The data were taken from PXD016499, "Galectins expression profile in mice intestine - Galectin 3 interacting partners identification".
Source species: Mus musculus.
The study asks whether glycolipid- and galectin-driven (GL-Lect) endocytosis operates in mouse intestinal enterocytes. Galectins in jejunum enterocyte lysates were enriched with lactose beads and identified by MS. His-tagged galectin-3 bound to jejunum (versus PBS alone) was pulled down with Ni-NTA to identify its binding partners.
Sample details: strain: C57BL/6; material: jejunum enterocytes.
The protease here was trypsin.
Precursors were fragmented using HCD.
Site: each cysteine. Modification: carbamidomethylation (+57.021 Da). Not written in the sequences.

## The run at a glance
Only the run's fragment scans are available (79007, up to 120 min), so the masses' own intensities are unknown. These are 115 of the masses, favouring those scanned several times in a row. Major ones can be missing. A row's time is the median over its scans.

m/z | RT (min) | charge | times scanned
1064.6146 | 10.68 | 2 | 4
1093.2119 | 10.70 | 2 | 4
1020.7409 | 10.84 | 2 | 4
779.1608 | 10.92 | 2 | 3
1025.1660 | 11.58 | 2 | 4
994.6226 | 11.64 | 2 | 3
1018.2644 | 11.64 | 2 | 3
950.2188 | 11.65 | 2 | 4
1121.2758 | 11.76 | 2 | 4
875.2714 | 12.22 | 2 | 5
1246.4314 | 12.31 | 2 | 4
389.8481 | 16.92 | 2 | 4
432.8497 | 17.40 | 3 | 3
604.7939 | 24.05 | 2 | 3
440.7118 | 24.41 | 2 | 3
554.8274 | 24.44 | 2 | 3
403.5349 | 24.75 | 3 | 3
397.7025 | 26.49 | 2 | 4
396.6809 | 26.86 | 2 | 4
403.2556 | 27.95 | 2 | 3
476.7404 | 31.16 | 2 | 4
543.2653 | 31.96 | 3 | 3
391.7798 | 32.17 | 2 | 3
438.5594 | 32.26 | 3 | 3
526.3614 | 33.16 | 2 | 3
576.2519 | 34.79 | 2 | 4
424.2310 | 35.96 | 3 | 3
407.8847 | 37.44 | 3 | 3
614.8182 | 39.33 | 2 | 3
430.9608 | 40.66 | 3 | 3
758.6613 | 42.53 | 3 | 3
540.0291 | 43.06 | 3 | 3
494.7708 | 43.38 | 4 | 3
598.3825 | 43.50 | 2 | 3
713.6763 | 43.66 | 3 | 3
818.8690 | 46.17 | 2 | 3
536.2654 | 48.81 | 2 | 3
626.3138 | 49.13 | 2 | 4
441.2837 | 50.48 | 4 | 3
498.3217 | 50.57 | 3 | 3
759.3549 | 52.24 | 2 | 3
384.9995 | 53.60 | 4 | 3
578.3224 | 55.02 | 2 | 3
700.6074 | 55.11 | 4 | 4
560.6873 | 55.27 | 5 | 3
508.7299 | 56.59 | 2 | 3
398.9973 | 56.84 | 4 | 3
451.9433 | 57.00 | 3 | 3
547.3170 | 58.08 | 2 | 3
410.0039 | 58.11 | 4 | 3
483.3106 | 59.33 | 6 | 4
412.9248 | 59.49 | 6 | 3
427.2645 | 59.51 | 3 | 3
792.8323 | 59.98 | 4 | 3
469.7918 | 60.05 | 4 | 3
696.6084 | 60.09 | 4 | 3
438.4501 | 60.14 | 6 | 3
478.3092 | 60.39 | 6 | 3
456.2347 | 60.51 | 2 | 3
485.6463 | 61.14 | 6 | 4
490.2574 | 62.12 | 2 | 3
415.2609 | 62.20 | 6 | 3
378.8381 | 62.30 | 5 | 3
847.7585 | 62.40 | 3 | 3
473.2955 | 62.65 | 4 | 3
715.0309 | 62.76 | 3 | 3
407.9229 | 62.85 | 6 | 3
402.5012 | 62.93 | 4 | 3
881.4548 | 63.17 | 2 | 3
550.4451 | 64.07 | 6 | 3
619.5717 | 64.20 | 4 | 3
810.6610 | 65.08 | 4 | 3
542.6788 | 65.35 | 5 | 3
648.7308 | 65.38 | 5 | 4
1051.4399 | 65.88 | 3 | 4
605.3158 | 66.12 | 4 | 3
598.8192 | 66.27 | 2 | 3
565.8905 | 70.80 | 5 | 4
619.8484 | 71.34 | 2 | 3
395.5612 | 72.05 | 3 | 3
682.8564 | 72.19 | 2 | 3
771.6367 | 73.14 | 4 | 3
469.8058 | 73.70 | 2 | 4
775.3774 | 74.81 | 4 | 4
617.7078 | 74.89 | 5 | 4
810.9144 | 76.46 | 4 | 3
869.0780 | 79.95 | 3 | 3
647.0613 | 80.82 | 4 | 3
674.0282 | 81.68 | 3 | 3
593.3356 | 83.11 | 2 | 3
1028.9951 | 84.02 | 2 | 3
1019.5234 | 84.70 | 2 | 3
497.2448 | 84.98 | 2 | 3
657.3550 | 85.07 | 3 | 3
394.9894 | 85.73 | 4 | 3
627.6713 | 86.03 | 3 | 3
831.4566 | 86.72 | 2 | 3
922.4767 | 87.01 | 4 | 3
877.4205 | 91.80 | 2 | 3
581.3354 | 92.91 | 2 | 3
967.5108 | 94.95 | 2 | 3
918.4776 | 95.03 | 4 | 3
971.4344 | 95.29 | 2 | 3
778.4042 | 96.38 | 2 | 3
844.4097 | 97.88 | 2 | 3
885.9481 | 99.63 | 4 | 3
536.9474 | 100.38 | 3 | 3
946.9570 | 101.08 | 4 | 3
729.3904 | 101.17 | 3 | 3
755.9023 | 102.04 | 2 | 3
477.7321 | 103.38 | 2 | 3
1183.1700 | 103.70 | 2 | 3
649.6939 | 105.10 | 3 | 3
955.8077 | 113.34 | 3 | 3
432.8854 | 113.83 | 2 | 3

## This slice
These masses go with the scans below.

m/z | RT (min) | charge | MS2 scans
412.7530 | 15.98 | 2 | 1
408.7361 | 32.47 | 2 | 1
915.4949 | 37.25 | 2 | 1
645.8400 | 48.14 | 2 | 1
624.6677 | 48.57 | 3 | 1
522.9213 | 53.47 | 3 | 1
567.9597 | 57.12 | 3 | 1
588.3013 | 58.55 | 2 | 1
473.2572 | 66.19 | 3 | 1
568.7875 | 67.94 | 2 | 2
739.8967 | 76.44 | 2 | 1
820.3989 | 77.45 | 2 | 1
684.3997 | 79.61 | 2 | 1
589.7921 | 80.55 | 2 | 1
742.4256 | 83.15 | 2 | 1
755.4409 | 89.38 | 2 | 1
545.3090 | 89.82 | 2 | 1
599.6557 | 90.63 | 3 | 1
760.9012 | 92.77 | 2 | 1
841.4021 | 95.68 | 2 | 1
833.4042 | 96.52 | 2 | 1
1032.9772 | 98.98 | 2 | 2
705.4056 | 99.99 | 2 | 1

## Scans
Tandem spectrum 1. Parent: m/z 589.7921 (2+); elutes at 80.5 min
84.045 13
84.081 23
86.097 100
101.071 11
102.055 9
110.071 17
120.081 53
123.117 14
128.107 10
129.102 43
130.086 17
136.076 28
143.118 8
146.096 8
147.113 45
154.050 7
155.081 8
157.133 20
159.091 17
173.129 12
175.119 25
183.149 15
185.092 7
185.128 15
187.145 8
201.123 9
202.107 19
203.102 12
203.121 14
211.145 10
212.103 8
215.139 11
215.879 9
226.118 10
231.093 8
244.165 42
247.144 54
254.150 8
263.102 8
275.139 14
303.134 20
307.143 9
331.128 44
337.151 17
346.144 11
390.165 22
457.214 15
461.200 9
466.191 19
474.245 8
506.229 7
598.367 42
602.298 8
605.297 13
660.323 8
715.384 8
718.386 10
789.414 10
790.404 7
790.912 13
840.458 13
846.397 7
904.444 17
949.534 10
Interpreted peaks:
* 147.113 = y1 +K
* 244.165 = y2 +P
* 506.229 = y4 +M[+15.9949]D
* 605.297 = y5 +V
* 718.386 = y6 +I
* 789.414 = y7 +A
* 904.444 = y8 +D
* 275.139 = b2 +[+26.0157]-TF
* 390.165 = b3 +D
* 461.200 = b4 +A
* 129.102 = y1-H2O
* 130.086 = y1-NH3
* 247.144 = a2
* 84.081 = K-NH3 immonium
* 86.097 = L/I immonium
* 120.081 = F immonium
Proposed sequence: [+26.0157]-TFDAIVM[+15.9949]DPK [good, 85%]

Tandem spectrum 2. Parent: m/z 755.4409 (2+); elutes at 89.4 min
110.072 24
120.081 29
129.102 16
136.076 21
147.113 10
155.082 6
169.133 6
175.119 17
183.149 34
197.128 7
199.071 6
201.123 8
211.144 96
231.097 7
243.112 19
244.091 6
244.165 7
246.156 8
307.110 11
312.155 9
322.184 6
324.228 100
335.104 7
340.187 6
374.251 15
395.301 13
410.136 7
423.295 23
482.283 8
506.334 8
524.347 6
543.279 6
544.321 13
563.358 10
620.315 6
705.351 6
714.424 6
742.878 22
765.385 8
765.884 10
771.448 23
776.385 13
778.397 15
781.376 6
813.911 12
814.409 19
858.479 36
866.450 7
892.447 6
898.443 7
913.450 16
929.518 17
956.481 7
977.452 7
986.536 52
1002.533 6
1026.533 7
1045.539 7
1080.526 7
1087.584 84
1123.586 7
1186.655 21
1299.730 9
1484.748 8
Interpreted peaks:
* 175.119 = y1 +R
* 246.156 = y2 +A
* 544.321 = y6
* 714.424 = y8 +GI
* 771.448 = y9 +G
* 858.479 = y10 +S
* 929.518 = y11 +A
* 986.536 = y12 +G
* 1087.584 = y13 +T
* 1186.655 = y14 +V
* 1299.730 = y15 +L
* 211.144 = b2 +[+26.0157]-LA
* 324.228 = b3 +L
* 423.295 = b4 +V
* 524.347 = b5 +T
* 506.334 = b5-H2O
* 563.358 = b6-H2O
* 183.149 = a2
* 395.301 = a4
* 201.123 = internal VT
Proposed sequence: [+26.0157]-LALVTGASGGIGAAVAR [good, 85%]

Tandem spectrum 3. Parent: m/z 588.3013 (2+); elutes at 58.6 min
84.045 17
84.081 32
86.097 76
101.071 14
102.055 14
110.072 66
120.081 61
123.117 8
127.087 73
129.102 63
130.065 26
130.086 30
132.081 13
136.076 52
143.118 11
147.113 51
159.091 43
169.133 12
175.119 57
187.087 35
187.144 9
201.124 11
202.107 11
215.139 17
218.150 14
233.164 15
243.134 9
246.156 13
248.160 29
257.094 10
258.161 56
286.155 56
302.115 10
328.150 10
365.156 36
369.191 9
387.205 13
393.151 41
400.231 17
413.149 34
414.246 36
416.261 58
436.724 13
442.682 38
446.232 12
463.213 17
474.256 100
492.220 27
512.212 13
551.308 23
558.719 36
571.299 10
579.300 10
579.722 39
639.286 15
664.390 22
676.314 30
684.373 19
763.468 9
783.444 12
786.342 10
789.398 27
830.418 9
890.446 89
Interpreted peaks:
* 147.113 = y1 +K
* 248.160 = y2 +T
* 474.256 = y4 +PE
* 676.314 = y6 +SD
* 789.398 = y7 +L
* 890.446 = y8 +T
* 286.155 = b2 +VW
* 387.205 = b3 +T
* 129.102 = y1-H2O
* 130.086 = y1-NH3
* 436.724 = y8-H2O^2
* 369.191 = b3-H2O
* 258.161 = a2
* 579.300 = precursor-H2O^2
* 328.150 = internal PET
* 84.045 = E-H2O immonium
* 84.081 = K-NH3 immonium
* 86.097 = L/I immonium
* 102.055 = E immonium
* 159.091 = W immonium
Proposed sequence: VWTLSDPETK [firm, 99%]

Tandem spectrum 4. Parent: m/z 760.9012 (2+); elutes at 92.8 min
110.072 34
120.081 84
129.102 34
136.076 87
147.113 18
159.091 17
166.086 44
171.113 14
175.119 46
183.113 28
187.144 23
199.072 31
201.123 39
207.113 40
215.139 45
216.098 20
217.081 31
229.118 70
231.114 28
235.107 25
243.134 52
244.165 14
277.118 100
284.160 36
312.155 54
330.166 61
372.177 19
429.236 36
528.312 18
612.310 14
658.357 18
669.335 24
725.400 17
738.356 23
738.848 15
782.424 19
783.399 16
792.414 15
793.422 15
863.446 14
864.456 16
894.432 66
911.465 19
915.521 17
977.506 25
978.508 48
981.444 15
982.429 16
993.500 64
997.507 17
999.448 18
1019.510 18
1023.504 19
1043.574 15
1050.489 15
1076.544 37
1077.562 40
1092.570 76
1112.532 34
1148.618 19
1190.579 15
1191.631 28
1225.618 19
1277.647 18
Interpreted peaks:
* 175.119 = y1 +R
* 894.432 = y7
* 993.500 = y8 +V
* 1092.570 = y9 +V
* 1191.631 = y10 +V
* 217.081 = b2 +[+42.0106]-SS
* 330.166 = b3 +L
* 429.236 = b4 +V
* 199.072 = b2-H2O
* 312.155 = b3-H2O
* 136.076 = Y immonium
Proposed sequence: [+42.0106]-SSLVVVGQEYLER [good, 85%]

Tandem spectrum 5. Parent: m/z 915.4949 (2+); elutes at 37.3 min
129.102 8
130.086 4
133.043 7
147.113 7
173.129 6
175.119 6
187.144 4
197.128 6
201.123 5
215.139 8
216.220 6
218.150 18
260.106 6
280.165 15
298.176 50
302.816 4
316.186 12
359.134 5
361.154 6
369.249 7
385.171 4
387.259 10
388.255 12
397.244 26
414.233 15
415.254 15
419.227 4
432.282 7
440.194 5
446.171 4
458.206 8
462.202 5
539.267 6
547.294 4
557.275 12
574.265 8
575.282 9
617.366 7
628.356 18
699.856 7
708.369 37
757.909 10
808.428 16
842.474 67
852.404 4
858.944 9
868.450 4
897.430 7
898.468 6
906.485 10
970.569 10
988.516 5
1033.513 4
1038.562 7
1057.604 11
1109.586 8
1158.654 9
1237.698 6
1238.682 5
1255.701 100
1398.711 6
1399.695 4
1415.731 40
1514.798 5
Interpreted peaks:
* 147.113 = y1 +K
* 218.150 = y2 +A
* 388.255 = y4 +GL
* 617.366 = y6 +TQ
* 842.474 = y8 +PQ
* 970.569 = y9 +K
* 1057.604 = y10 +S
* 1158.654 = y11 +T
* 1255.701 = y12 +P
* 628.356 = y12^2
* 1415.731 = y13 +C
* 708.369 = y13^2
* 1514.798 = y14 +V
* 757.909 = y14^2
* 808.428 = y15^2 +T
* 858.944 = y16^2 +T
* 215.139 = b2 +LT
* 316.186 = b3 +T
* 415.254 = b4 +V
* 575.282 = b5 +C
* 988.516 = b9
* 129.102 = y1-H2O
* 130.086 = y1-NH3
* 201.123 = y2-NH3
* 1237.698 = y12-H2O
* 1238.682 = y12-NH3
* 1398.711 = y13-NH3
* 699.856 = y13-NH3^2
* 197.128 = b2-H2O
* 298.176 = b3-H2O
* 397.244 = b4-H2O
* 557.275 = b5-H2O
* 187.144 = a2
* 387.259 = a4
* 547.294 = a5
* 906.485 = precursor-H2O^2
* 260.106 = internal VC
* 361.154 = internal TVC
* 414.233 = internal PTSK
* 446.171 = internal CPTS
* 458.206 = internal TVCP
* 462.202 = internal TTVC
* 133.043 = C(cam) immonium
Proposed sequence: LTTVCPTSKPQTQGLAK [firm, 99%]

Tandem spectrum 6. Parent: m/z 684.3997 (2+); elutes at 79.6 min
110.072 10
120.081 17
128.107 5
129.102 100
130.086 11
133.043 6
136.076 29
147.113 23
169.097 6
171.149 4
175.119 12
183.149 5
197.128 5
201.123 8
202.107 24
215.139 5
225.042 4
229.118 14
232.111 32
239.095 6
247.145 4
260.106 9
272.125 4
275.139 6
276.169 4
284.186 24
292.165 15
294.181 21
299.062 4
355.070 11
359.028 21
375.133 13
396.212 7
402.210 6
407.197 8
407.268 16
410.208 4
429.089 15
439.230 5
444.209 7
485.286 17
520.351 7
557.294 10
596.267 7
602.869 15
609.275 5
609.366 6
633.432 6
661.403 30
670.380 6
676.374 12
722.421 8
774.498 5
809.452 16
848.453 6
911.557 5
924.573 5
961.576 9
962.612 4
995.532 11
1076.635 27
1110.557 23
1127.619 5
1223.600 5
Interpreted peaks:
* 147.113 = y1 +K
* 294.181 = y2 +F
* 407.268 = y3 +L
* 520.351 = y4 +I
* 633.432 = y5 +L
* 1076.635 = y9
* 602.869 = y10^2 +K
* 292.165 = b2 +YK
* 407.197 = b3 +D
* 848.453 = b7
* 129.102 = y1-H2O
* 130.086 = y1-NH3
* 276.169 = y2-H2O
* 275.139 = b2-NH3
* 444.209 = internal DTNL
* 120.081 = F immonium
* 136.076 = Y immonium
Proposed sequence: YKDTNLLILFK [firm, 99%]
Likely interfering peptide: CVDWSIAVYTR (2+), giving y1 175.119, b2 260.106, b3 375.133, y3 439.230, y6 722.421, y7 809.452, y8 995.532, y9 1110.557

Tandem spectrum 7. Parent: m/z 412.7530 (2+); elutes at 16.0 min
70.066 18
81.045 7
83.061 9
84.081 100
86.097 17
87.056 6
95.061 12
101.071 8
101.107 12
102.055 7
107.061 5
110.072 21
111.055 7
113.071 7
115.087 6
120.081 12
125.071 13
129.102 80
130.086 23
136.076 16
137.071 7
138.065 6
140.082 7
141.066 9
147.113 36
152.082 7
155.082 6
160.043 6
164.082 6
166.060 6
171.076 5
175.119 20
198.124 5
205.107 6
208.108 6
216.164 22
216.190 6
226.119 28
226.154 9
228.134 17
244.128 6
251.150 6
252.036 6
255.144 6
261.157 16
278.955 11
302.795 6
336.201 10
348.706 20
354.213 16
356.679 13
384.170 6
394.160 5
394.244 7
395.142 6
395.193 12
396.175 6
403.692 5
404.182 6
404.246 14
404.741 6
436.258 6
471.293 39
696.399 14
Interpreted peaks:
* 147.113 = y1 +K
* 261.157 = y2 +N
* 471.293 = y4 +PL
* 696.399 = y6 +PQ
* 348.706 = y6^2
* 226.154 = b2 +KP
* 354.213 = b3 +Q
* 129.102 = y1-H2O
* 130.086 = y1-NH3
* 244.128 = y2-NH3
* 336.201 = b3-H2O
* 101.107 = a1
* 436.258 = internal PQPL
* 70.066 = P immonium
* 84.081 = K-NH3 immonium
* 86.097 = L/I immonium
* 87.056 = N immonium
* 101.071 = Q immonium
Proposed sequence: KPQPLNK [good, 95%]

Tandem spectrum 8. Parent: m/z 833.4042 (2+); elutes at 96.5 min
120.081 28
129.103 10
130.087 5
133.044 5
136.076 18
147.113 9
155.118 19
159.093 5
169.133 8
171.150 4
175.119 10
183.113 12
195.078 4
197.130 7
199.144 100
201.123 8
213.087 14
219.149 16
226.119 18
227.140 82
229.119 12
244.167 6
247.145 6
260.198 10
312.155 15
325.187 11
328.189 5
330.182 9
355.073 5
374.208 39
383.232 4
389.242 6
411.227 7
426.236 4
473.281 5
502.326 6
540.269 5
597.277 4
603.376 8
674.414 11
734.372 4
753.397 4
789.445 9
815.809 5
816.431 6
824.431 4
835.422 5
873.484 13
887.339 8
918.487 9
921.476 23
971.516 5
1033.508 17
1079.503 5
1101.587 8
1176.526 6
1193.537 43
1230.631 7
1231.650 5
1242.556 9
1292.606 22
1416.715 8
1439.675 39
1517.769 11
Interpreted peaks:
* 147.113 = y1 +K
* 260.198 = y2 +L
* 389.242 = y3 +E
* 502.326 = y4 +L
* 603.376 = y5 +T
* 674.414 = y6 +A
* 789.445 = y7 +D
* 918.487 = y8 +E
* 1033.508 = y9 +D
* 1193.537 = y10 +C
* 597.277 = y10^2
* 1292.606 = y11 +V
* 1439.675 = y12 +F
* 227.140 = b2 +[+26.0157]-TV
* 374.208 = b3 +F
* 473.281 = b4 +V
* 129.103 = y1-H2O
* 130.087 = y1-NH3
* 1176.526 = y10-NH3
* 199.144 = a2
* 219.149 = internal VF-CO
* 247.145 = internal VF
* 120.081 = F immonium
* 133.044 = C(cam) immonium
Proposed sequence: [+26.0157]-TVFVCDEDATLELK [fair, 70%]

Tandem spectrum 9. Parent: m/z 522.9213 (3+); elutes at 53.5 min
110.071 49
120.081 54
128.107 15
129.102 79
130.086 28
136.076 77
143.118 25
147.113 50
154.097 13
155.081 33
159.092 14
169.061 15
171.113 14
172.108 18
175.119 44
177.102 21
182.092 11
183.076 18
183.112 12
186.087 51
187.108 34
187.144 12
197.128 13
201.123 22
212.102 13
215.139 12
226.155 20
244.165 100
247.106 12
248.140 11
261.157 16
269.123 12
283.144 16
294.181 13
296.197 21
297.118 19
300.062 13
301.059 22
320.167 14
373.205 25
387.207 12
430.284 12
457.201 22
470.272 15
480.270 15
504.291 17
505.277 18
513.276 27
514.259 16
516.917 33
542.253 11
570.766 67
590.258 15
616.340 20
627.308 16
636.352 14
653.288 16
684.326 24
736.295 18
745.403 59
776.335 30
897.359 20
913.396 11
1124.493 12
Interpreted peaks:
* 147.113 = y1 +K
* 244.165 = y2 +P
* 373.205 = y3 +E
* 187.108 = y3^2
* 590.258 = y5 +CG
* 776.335 = y6 +W
* 913.396 = y7 +H
* 457.201 = y7^2
* 542.253 = y9^2 +GL
* 570.766 = y10^2 +G
* 627.308 = y11^2 +L
* 684.326 = y13^2 +GG
* 129.102 = y1-H2O
* 130.086 = y1-NH3
* 226.155 = y2-H2O
* 182.092 = b2-H2O
* 183.076 = b2-NH3
* 297.118 = b4-NH3
* 636.352 = b8-H2O
* 387.207 = b9-H2O^2
* 653.288 = b13-H2O^2
* 172.108 = a2
* 516.917 = precursor-H2O^3
* 143.118 = internal GL-CO
* 171.113 = internal GL
* 186.087 = internal AGG
* 110.071 = H immonium
* 159.092 = W immonium
Proposed sequence: QAGGLGGLHWCGEPK [firm, 99%]

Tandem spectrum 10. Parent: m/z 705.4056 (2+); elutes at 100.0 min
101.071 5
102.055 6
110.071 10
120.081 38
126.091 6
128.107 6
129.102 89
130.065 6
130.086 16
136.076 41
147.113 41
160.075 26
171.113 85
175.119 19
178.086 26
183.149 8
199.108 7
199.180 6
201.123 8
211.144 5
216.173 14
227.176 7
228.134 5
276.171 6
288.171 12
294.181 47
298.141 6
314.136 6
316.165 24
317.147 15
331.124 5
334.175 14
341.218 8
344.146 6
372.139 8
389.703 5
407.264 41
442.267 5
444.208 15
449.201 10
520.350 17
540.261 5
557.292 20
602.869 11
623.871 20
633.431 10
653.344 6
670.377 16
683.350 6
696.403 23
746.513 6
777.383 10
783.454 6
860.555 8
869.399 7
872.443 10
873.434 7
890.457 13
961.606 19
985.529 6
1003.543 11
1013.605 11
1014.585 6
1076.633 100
Against scan 6, this peptide measures about 42.01 Da heavier. Shared peaks include scan 6's y1, y2, y3, y4, y5, y9 and y10^2. Shifted by that mass: scan 6's b2 to 334.175, b3 to 449.201, b7 to 890.457.
Interpreted peaks:
* 147.113 = y1 +K
* 294.181 = y2 +F
* 407.264 = y3 +L
* 520.350 = y4 +I
* 633.431 = y5 +L
* 746.513 = y6 +L
* 860.555 = y7 +N
* 961.606 = y8 +T
* 1076.633 = y9 +D
* 602.869 = y10^2 +K
* 334.175 = b2 +[+42.0106]-YK
* 449.201 = b3 +D
* 777.383 = b6 +TNL
* 890.457 = b7 +L
* 1003.543 = b8 +I
* 129.102 = y1-H2O
* 130.086 = y1-NH3
* 276.171 = y2-H2O
* 316.165 = b2-H2O
* 317.147 = b2-NH3
* 872.443 = b7-H2O
* 873.434 = b7-NH3
* 985.529 = b8-H2O
* 178.086 = a1
* 696.403 = precursor-H2O^2
* 199.180 = internal LL-CO
* 227.176 = internal LL
* 228.134 = internal NL
* 331.124 = internal DTN
* 341.218 = internal NLL
* 442.267 = internal TNLL
* 444.208 = internal DTNL
* 120.081 = F immonium
* 136.076 = Y immonium
Proposed sequence: [+42.0106]-YKDTNLLILFK [good, 85%]

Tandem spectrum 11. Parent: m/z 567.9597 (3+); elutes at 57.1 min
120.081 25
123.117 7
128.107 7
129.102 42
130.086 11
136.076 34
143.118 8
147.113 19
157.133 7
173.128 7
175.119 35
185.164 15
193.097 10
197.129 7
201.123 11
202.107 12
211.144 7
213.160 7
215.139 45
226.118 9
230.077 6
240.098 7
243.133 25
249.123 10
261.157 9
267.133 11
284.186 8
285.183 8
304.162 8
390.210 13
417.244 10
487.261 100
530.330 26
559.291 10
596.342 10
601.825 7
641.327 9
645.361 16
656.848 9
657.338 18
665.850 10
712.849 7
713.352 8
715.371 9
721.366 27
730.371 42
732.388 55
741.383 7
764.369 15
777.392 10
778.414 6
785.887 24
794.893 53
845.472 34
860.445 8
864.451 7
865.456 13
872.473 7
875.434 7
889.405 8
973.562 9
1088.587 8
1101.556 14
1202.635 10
Interpreted peaks:
* 175.119 = y1 +R
* 304.162 = y2 +E
* 417.244 = y3 +I
* 530.330 = y4 +L
* 645.361 = y5 +D
* 732.388 = y6 +S
* 845.472 = y7 +I
* 973.562 = y8 +K
* 1088.587 = y9 +D
* 1202.635 = y10 +N
* 601.825 = y10^2
* 665.850 = y11^2 +Q
* 730.371 = y12^2 +E
* 794.893 = y13^2 +E
* 243.133 = b2 +IE
* 656.848 = y11-H2O^2
* 657.338 = y11-NH3^2
* 721.366 = y12-H2O^2
* 785.887 = y13-H2O^2
* 215.139 = a2
* 173.128 = internal IS-CO
* 201.123 = internal IS
* 230.077 = internal ND
Proposed sequence: IEEQNDKISDLIER [firm, 99%]

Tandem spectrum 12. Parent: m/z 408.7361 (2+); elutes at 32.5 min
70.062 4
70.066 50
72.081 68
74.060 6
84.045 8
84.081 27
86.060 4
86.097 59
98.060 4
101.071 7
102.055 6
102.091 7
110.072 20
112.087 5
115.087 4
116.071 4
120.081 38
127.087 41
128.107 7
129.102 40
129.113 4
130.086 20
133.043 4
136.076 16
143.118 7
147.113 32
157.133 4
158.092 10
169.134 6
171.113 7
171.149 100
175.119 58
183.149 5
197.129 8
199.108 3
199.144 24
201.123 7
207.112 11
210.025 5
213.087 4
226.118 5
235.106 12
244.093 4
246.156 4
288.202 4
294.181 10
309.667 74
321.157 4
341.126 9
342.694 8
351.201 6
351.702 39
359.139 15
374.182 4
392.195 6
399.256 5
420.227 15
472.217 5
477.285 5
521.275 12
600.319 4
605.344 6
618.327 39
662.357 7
Interpreted peaks:
* 147.113 = y1 +K
* 420.227 = y3 +CL
* 521.275 = y4 +T
* 618.327 = y5 +P
* 309.667 = y5^2
* 199.144 = b2 +VV
* 129.102 = y1-H2O
* 130.086 = y1-NH3
* 600.319 = y5-H2O
* 171.149 = a2
* 169.134 = internal VP-CO
* 171.113 = internal PT-CO
* 197.129 = internal VP
* 199.108 = internal PT
* 341.126 = internal PTC-H2O
* 359.139 = internal PTC
* 70.066 = P immonium
* 72.081 = V immonium
* 74.060 = T immonium
* 84.081 = K-NH3 immonium
* 86.097 = L/I immonium
* 133.043 = C(cam) immonium
Proposed sequence: VVPTCLK [good, 90%]

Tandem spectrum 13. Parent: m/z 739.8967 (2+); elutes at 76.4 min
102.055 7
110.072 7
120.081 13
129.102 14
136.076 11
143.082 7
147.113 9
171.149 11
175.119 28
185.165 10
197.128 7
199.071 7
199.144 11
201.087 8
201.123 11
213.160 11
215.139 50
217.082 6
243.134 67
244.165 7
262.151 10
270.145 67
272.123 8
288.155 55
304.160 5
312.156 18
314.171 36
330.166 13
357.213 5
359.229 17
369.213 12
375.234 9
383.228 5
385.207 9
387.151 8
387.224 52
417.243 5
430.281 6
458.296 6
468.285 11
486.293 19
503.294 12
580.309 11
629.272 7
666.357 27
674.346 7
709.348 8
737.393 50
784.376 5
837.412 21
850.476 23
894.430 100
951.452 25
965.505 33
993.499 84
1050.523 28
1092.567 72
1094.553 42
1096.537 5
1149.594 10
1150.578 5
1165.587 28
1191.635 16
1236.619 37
Against scan 4, this peptide measures about 42.01 Da lighter. Recurring here: scan 4's y1, y7, y8, y9 and y10. Moved by the same mass: scan 4's b3 to 288.155, b4 to 387.224.
Interpreted peaks:
* 175.119 = y1 +R
* 304.160 = y2 +E
* 417.243 = y3 +L
* 580.309 = y4 +Y
* 709.348 = y5 +E
* 837.412 = y6 +Q
* 894.430 = y7 +G
* 993.499 = y8 +V
* 1092.567 = y9 +V
* 1191.635 = y10 +V
* 288.155 = b3 +SSL
* 387.224 = b4 +V
* 486.293 = b5 +V
* 270.145 = b3-H2O
* 369.213 = b4-H2O
* 468.285 = b5-H2O
* 359.229 = a4
* 458.296 = a5
* 171.149 = internal VV-CO
* 185.165 = internal LV-CO
* 199.144 = internal VV
* 201.123 = internal SL
* 213.160 = internal LV
* 215.139 = internal LE-CO
* 243.134 = internal LE
* 102.055 = E immonium
* 136.076 = Y immonium
Proposed sequence: SSLVVVGQEYLER [firm, 99%]

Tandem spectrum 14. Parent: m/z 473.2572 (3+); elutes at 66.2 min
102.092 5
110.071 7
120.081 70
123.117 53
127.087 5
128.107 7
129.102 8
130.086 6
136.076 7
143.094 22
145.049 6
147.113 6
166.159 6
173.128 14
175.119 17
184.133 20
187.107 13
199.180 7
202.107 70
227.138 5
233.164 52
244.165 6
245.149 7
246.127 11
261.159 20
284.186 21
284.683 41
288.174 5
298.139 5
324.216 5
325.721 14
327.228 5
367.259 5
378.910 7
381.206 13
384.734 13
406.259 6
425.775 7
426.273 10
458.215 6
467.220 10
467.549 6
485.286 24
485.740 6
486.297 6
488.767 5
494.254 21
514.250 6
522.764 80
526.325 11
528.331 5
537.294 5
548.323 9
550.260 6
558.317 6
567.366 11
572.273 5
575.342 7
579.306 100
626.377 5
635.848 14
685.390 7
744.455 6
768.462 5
Interpreted peaks:
* 175.119 = y1 +R
* 575.342 = y4 +PFR
* 288.174 = y4^2
* 381.206 = y6^2 +GE
* 494.254 = y8^2 +PE
* 522.764 = y9^2 +G
* 579.306 = y10^2 +I
* 635.848 = y11^2 +L
* 261.159 = b2 +FL
* 558.317 = y4-NH3
* 485.740 = y8-NH3^2
* 514.250 = y9-NH3^2
* 233.164 = a2
* 120.081 = F immonium
Proposed sequence: FLIGPEGEPFRR [firm, 99%]

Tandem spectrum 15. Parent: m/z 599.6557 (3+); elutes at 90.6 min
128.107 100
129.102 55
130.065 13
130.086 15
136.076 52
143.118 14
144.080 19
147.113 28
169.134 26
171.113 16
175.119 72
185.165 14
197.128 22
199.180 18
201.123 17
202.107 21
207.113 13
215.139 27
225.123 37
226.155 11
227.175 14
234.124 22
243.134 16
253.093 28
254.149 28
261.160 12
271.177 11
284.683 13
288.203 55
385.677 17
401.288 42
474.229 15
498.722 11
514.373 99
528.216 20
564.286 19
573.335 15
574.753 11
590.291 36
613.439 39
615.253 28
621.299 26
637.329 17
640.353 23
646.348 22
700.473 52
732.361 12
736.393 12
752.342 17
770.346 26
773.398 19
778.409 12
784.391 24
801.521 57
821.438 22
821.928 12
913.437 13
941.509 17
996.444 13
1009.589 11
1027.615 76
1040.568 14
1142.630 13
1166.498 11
Interpreted peaks:
* 175.119 = y1 +R
* 288.203 = y2 +L
* 401.288 = y3 +I
* 514.373 = y4 +L
* 613.439 = y5 +V
* 700.473 = y6 +S
* 801.521 = y7 +T
* 1027.615 = y9 +PE
* 1142.630 = y10 +D
* 640.353 = y11^2 +H
* 821.438 = y14^2 +SFQ
* 243.134 = b2 +[+42.0106]-LS
* 770.346 = b6
* 385.677 = b6^2
* 996.444 = b8 +PE
* 498.722 = b8^2
* 271.177 = y2-NH3
* 225.123 = b2-H2O
* 752.342 = b6-H2O
* 128.107 = a1
* 215.139 = a2
* 199.180 = internal LI-CO
* 227.175 = internal LI
* 253.093 = internal HD
Proposed sequence: [+42.0106]-LSFQHDPETSVLILR [good, 85%]

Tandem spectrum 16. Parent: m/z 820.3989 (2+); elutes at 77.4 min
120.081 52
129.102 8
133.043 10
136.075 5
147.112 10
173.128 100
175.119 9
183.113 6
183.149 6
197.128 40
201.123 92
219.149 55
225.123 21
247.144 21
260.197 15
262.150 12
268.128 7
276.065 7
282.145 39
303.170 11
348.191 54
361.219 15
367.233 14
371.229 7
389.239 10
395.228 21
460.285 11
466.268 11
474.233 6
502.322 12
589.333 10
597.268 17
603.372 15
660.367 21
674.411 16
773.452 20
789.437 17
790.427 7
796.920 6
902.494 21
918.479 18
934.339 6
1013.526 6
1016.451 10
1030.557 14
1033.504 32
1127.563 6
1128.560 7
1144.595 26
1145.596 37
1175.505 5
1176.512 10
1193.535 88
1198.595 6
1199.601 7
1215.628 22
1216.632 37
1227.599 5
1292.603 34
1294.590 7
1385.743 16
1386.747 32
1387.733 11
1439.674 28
Interpreted peaks:
* 147.112 = y1 +K
* 260.197 = y2 +L
* 389.239 = y3 +E
* 502.322 = y4 +L
* 603.372 = y5 +T
* 674.411 = y6 +A
* 789.437 = y7 +D
* 918.479 = y8 +E
* 1033.504 = y9 +D
* 1193.535 = y10 +C
* 597.268 = y10^2
* 1292.603 = y11 +V
* 1439.674 = y12 +F
* 201.123 = b2 +TV
* 348.191 = b3 +F
* 129.102 = y1-H2O
* 371.229 = y3-H2O
* 1176.512 = y10-NH3
* 183.113 = b2-H2O
* 173.128 = a2
* 219.149 = internal VF-CO
* 247.144 = internal VF
* 276.065 = internal CD
* 120.081 = F immonium
* 133.043 = C(cam) immonium
Proposed sequence: TVFVCDEDATLELK [firm, 99%]

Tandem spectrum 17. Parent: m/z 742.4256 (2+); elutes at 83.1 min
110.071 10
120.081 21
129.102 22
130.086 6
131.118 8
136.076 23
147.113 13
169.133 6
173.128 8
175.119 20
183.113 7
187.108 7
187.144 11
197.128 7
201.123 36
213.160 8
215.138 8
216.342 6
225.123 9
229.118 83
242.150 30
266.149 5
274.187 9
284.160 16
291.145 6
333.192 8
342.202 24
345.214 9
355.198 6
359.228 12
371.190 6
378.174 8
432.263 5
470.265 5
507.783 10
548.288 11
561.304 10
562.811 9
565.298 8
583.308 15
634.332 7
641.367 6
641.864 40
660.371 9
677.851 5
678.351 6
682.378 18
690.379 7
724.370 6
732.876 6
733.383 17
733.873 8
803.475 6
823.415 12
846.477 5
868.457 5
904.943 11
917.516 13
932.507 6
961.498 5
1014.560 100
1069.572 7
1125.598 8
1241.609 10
Interpreted peaks: -
Proposed sequence: unknown

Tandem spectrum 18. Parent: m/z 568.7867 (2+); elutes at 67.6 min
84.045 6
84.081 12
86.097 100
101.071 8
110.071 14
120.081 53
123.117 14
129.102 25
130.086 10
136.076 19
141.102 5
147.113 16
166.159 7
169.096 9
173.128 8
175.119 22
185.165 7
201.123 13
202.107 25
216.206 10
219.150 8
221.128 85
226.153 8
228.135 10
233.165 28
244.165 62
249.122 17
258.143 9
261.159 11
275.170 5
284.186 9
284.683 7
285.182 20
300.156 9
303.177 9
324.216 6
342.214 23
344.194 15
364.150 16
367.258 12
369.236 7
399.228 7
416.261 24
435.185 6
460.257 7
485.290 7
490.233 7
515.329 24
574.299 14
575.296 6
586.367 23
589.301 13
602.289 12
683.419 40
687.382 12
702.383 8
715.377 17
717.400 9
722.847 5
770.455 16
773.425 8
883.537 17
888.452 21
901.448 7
Interpreted peaks:
* 147.113 = y1 +K
* 244.165 = y2 +P
* 490.233 = y4 +MD
* 589.301 = y5 +V
* 702.383 = y6 +I
* 773.425 = y7 +A
* 888.452 = y8 +D
* 249.122 = b2 +TF
* 364.150 = b3 +D
* 435.185 = b4 +A
* 129.102 = y1-H2O
* 130.086 = y1-NH3
* 226.153 = y2-H2O
* 221.128 = a2
* 300.156 = internal DAI
* 84.081 = K-NH3 immonium
* 86.097 = L/I immonium
* 120.081 = F immonium
Proposed sequence: TFDAIVMDPK [firm, 99%]

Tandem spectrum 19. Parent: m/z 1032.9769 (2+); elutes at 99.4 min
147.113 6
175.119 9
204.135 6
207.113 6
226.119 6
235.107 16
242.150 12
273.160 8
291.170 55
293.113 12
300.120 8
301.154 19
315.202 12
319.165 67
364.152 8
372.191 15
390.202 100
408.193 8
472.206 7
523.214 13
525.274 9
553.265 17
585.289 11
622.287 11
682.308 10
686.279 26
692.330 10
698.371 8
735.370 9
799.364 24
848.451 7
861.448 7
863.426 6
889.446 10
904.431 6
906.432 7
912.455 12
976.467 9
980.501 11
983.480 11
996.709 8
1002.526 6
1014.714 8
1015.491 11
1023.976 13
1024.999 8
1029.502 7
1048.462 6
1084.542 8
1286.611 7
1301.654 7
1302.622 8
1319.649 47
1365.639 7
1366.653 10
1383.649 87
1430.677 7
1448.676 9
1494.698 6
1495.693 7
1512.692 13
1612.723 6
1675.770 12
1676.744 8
Interpreted peaks: -
Proposed sequence: no reliable match

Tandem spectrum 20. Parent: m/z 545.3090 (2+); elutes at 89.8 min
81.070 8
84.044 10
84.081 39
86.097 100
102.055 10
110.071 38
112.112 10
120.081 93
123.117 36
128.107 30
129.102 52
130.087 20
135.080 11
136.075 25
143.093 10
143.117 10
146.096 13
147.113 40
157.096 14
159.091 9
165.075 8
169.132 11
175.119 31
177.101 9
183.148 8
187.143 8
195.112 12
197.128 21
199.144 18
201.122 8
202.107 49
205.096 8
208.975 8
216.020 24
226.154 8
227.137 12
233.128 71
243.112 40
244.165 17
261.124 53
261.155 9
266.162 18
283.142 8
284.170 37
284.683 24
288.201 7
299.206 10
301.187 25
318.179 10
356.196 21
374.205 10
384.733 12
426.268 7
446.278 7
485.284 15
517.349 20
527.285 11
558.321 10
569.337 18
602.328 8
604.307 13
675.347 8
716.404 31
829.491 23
Interpreted peaks:
* 147.113 = y1 +K
* 284.170 = y2 +H
* 569.337 = y5 +TAI
* 716.404 = y6 +F
* 829.491 = y7 +L
* 261.124 = b2 +[+26.0157]-FS
* 374.205 = b3 +L
* 129.102 = y1-H2O
* 130.087 = y1-NH3
* 266.162 = y2-H2O
* 243.112 = b2-H2O
* 356.196 = b3-H2O
* 604.307 = b5-H2O
* 675.347 = b6-H2O
* 146.096 = a1
* 233.128 = a2
* 201.122 = internal SL
* 84.081 = K-NH3 immonium
* 86.097 = L/I immonium
* 110.071 = H immonium
* 120.081 = F immonium
Proposed sequence: [+26.0157]-FSLFTAIHK [fair, 80%]

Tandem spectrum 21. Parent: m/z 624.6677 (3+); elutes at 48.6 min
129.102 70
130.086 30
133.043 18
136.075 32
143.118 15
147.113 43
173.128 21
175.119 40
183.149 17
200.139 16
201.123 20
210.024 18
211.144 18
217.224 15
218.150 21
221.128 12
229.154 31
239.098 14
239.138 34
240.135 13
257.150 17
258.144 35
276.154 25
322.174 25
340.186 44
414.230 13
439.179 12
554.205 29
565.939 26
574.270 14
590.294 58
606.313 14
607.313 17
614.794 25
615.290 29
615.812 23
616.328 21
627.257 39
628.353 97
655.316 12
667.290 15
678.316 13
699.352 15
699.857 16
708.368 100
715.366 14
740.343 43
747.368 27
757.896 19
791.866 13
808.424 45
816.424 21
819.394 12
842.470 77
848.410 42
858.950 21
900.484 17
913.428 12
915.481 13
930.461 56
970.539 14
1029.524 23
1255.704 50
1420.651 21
Relative to scan 5, this peptide measures about 42.01 Da heavier. The peaks in common include that scan's y2, y8, y12, y12^2, y13^2, y14^2, y15^2 and y16^2. Shifted by that mass: scan 5's b2 to 257.150.
Interpreted peaks:
* 147.113 = y1 +K
* 218.150 = y2 +A
* 842.470 = y8
* 1255.704 = y12
* 628.353 = y12^2
* 708.368 = y13^2 +C
* 757.896 = y14^2 +V
* 808.424 = y15^2 +T
* 858.950 = y16^2 +T
* 257.150 = b2 +[+42.0106]-LT
* 129.102 = y1-H2O
* 130.086 = y1-NH3
* 200.139 = y2-H2O
* 201.123 = y2-NH3
* 699.857 = y13-NH3^2
* 239.138 = b2-H2O
* 340.186 = b3-H2O
* 229.154 = a2
* 133.043 = C(cam) immonium
Proposed sequence: [+42.0106]-LTTVCPTSKPQTQGLAK [good, 85%]

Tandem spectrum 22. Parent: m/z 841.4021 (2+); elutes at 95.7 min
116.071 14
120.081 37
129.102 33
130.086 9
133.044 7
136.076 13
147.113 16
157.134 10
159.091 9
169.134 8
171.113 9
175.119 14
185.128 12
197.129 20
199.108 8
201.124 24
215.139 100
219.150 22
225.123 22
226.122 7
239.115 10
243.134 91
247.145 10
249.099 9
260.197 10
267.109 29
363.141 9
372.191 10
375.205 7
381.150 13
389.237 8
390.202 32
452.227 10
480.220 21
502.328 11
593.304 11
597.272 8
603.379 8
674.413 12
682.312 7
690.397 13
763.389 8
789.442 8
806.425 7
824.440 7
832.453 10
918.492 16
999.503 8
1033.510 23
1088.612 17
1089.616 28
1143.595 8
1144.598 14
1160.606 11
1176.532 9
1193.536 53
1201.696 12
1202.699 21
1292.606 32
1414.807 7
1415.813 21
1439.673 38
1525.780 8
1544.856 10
Interpreted peaks:
* 147.113 = y1 +K
* 260.197 = y2 +L
* 389.237 = y3 +E
* 502.328 = y4 +L
* 603.379 = y5 +T
* 674.413 = y6 +A
* 789.442 = y7 +D
* 918.492 = y8 +E
* 1033.510 = y9 +D
* 1193.536 = y10 +C
* 597.272 = y10^2
* 1292.606 = y11 +V
* 1439.673 = y12 +F
* 243.134 = b2 +[+42.0106]-TV
* 390.202 = b3 +F
* 129.102 = y1-H2O
* 130.086 = y1-NH3
* 225.123 = b2-H2O
* 372.191 = b3-H2O
* 116.071 = a1
* 215.139 = a2
* 219.150 = internal VF-CO
* 247.145 = internal VF
* 120.081 = F immonium
* 133.044 = C(cam) immonium
Proposed sequence: [+42.0106]-TVFVCDEDATLELK [tentative, 50%]

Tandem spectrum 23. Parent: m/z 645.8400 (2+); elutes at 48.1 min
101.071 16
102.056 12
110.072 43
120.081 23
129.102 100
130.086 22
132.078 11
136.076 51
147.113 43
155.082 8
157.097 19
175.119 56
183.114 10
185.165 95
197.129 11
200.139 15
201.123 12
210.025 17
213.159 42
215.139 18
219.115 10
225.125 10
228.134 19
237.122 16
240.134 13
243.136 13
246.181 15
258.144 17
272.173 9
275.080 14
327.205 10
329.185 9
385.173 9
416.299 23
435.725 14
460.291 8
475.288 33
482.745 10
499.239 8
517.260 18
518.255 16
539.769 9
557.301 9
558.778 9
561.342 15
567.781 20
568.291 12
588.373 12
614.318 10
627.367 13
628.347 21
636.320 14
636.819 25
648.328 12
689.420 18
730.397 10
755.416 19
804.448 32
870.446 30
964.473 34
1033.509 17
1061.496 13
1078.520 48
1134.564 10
Interpreted peaks:
* 147.113 = y1 +K
* 246.181 = y2 +V
* 475.288 = y4 +TQ
* 588.373 = y5 +I
* 689.420 = y6 +T
* 804.448 = y7 +D
* 964.473 = y8 +C
* 482.745 = y8^2
* 1078.520 = y9 +N
* 539.769 = y9^2
* 213.159 = b2 +VL
* 327.205 = b3 +N
* 129.102 = y1-H2O
* 130.086 = y1-NH3
* 1061.496 = y9-NH3
* 185.165 = a2
* 329.185 = internal TQV
* 101.071 = Q immonium
Proposed sequence: VLNCDTITQVK [firm, 99%]

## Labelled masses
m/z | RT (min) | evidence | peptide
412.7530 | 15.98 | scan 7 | KPQPLNK
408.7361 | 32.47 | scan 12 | VVPTCLK
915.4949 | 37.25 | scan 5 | LTTVCPTSKPQTQGLAK
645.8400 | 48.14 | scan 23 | VLNCDTITQVK
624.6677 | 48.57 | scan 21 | [+42.0106]-LTTVCPTSKPQTQGLAK
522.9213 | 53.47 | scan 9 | QAGGLGGLHWCGEPK
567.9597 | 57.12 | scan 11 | IEEQNDKISDLIER
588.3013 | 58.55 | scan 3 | VWTLSDPETK
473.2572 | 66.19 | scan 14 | FLIGPEGEPFRR
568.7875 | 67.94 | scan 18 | TFDAIVMDPK
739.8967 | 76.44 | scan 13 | SSLVVVGQEYLER
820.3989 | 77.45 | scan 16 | TVFVCDEDATLELK
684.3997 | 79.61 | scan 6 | YKDTNLLILFK
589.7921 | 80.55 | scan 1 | [+26.0157]-TFDAIVM[+15.9949]DPK
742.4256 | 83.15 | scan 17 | unknown
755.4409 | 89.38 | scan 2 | [+26.0157]-LALVTGASGGIGAAVAR
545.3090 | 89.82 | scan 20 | [+26.0157]-FSLFTAIHK (uncertain)
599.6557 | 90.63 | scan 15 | [+42.0106]-LSFQHDPETSVLILR
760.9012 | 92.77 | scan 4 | [+42.0106]-SSLVVVGQEYLER
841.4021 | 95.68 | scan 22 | [+42.0106]-TVFVCDEDATLELK (only a guess)
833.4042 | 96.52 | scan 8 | [+26.0157]-TVFVCDEDATLELK (uncertain)
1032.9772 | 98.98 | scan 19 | unknown
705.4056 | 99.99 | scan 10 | [+42.0106]-YKDTNLLILFK